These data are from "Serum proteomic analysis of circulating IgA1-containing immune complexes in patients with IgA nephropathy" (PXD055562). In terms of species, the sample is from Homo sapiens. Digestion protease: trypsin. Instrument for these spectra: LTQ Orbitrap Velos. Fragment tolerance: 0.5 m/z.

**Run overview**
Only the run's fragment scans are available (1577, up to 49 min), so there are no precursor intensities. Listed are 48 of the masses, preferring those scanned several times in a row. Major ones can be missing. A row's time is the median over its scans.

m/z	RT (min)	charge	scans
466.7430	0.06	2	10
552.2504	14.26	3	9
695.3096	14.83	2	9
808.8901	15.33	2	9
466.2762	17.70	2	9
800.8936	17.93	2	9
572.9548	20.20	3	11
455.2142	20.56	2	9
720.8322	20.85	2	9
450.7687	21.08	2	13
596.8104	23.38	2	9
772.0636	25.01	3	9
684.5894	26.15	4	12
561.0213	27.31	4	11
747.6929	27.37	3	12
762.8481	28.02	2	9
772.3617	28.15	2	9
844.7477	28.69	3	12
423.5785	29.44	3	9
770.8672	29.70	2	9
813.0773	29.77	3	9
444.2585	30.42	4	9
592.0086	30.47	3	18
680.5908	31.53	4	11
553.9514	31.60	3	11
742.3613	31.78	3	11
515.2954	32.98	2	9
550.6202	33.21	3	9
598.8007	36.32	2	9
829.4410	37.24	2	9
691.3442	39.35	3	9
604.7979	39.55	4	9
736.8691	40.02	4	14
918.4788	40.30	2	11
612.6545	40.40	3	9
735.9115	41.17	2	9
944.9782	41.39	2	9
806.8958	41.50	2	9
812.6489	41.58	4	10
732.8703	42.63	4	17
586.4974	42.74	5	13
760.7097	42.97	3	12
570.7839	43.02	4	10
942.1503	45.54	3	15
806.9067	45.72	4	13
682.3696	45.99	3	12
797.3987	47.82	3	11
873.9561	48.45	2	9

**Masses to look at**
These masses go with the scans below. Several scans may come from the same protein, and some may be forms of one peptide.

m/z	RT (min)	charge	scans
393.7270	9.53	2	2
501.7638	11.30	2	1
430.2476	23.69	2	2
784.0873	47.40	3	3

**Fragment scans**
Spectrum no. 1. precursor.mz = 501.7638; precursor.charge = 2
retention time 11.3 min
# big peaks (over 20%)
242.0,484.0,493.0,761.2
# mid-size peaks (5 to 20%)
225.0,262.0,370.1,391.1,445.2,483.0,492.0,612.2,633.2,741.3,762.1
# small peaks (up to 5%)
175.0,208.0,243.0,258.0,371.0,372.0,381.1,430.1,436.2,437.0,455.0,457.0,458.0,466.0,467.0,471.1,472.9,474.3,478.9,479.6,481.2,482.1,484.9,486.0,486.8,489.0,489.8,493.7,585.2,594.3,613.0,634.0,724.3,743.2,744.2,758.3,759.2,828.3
Marked peaks: {"262.0": "y2 +DK", "391.1": "y3 +E", "633.2": "y5 +NQ", "761.2": "y6 +K", "381.1": "y6(2+)", "445.2": "y7(2+) +Q", "242.0": "b2 +IQ", "370.1": "b3 +K", "484.0": "b4 +N", "612.2": "b5 +Q", "741.3": "b6 +E", "744.2": "y6-17", "436.2": "y7-18(2+)", "225.0": "b2-17", "493.0": "precursor-18(2+)", "371.0": "b3 iso1", "484.9": "b4 iso1", "613.0": "b5 iso1", "634.0": "y5 iso1", "762.1": "y6 iso1"}
Candidates, best first:
#1 IQKNQEDK | 98%

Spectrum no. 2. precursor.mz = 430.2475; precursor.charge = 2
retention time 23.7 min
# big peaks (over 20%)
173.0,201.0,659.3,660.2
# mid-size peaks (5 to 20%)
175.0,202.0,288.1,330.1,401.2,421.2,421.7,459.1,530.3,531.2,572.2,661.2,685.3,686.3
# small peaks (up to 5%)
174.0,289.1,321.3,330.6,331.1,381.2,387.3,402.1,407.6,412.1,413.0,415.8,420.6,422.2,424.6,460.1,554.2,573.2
Marked peaks: {"531.2": "y5", "659.3": "y6 +K", "330.1": "y6(2+)", "201.0": "b2 +LS", "173.0": "a2", "421.2": "precursor-18(2+)"}
Candidates, best first:
#1 LSKELQAA | 90%

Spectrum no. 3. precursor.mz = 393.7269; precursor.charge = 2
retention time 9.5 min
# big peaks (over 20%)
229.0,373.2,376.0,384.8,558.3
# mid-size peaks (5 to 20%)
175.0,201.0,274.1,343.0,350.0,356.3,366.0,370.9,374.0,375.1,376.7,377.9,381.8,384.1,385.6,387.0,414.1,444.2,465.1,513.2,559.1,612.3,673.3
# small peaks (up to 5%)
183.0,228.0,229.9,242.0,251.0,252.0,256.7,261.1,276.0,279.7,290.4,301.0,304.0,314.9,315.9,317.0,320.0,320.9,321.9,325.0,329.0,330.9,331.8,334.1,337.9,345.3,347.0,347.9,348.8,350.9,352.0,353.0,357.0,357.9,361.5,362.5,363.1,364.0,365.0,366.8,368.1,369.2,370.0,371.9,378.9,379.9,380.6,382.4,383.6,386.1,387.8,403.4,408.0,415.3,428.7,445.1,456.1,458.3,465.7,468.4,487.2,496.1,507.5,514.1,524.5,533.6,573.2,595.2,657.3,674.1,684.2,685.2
Marked peaks: -
Candidates, best first: unknown

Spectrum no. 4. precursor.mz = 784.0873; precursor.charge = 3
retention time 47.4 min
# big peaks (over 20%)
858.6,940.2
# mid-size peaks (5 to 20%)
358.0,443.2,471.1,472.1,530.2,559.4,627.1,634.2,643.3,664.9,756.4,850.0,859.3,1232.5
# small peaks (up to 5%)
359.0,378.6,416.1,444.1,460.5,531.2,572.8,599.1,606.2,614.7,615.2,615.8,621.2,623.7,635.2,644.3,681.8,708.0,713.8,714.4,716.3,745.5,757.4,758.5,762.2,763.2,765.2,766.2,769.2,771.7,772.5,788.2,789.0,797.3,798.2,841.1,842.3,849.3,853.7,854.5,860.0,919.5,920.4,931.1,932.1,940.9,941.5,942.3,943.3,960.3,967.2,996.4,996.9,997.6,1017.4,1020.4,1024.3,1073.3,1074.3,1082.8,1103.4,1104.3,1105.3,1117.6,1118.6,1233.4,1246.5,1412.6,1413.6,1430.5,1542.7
Marked peaks: {"1232.5": "y11", "559.4": "b10(2+)", "1024.3": "b19(2+)", "627.1": "y5-17", "1233.4": "y11 iso1"}
Candidates, best first:
#1 LLKDTLSAYISADDISILNER | 60%

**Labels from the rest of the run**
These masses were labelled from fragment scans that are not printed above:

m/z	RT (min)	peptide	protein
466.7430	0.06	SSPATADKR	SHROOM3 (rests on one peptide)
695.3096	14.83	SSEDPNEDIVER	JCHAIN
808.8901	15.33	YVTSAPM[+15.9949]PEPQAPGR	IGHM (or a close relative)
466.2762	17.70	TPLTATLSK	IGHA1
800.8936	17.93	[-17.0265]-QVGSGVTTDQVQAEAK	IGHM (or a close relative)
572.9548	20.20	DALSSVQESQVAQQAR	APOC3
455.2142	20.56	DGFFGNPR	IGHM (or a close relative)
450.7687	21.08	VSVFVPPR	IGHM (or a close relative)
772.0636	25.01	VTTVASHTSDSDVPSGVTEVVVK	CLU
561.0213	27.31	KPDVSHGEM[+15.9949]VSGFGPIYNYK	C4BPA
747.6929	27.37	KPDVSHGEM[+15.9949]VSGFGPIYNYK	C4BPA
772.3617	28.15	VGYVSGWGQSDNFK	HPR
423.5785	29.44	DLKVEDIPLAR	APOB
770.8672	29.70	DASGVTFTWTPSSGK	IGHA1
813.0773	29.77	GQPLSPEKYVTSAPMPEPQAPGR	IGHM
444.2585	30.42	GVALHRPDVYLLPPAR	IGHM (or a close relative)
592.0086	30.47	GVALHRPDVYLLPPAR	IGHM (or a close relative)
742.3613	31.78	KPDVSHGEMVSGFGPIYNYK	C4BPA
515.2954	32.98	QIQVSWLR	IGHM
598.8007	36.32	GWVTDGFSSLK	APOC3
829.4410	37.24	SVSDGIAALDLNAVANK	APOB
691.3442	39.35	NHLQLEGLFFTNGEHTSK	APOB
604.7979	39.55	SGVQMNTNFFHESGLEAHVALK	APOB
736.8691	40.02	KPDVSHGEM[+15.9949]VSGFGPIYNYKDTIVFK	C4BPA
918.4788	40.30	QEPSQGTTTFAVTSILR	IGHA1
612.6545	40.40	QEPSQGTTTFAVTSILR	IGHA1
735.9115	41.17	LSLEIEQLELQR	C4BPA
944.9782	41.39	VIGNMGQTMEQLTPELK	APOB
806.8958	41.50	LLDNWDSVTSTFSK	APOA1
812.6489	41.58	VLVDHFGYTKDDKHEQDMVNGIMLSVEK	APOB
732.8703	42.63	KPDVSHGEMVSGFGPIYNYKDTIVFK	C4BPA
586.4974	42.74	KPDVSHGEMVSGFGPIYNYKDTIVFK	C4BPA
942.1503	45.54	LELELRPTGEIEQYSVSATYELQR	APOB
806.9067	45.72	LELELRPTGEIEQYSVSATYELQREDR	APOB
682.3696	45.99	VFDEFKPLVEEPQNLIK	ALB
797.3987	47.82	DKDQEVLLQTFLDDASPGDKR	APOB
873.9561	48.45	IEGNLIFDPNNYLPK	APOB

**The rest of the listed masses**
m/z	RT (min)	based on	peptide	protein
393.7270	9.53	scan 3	unlabelled	-
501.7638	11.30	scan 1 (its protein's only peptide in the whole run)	IQKNQEDK	XIRP2 (rests on one peptide)
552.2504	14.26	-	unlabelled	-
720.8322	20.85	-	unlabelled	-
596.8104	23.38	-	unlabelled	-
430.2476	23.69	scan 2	LSKELQAA	APOE
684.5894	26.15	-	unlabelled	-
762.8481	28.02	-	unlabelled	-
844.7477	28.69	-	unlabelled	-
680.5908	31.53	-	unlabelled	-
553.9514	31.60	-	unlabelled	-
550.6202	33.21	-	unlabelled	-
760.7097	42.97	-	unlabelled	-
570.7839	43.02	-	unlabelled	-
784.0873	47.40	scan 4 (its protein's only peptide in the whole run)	LLKDTLSAYISADDISILNER (uncertain)	SYNE1, if the peptide is right (rests on one peptide)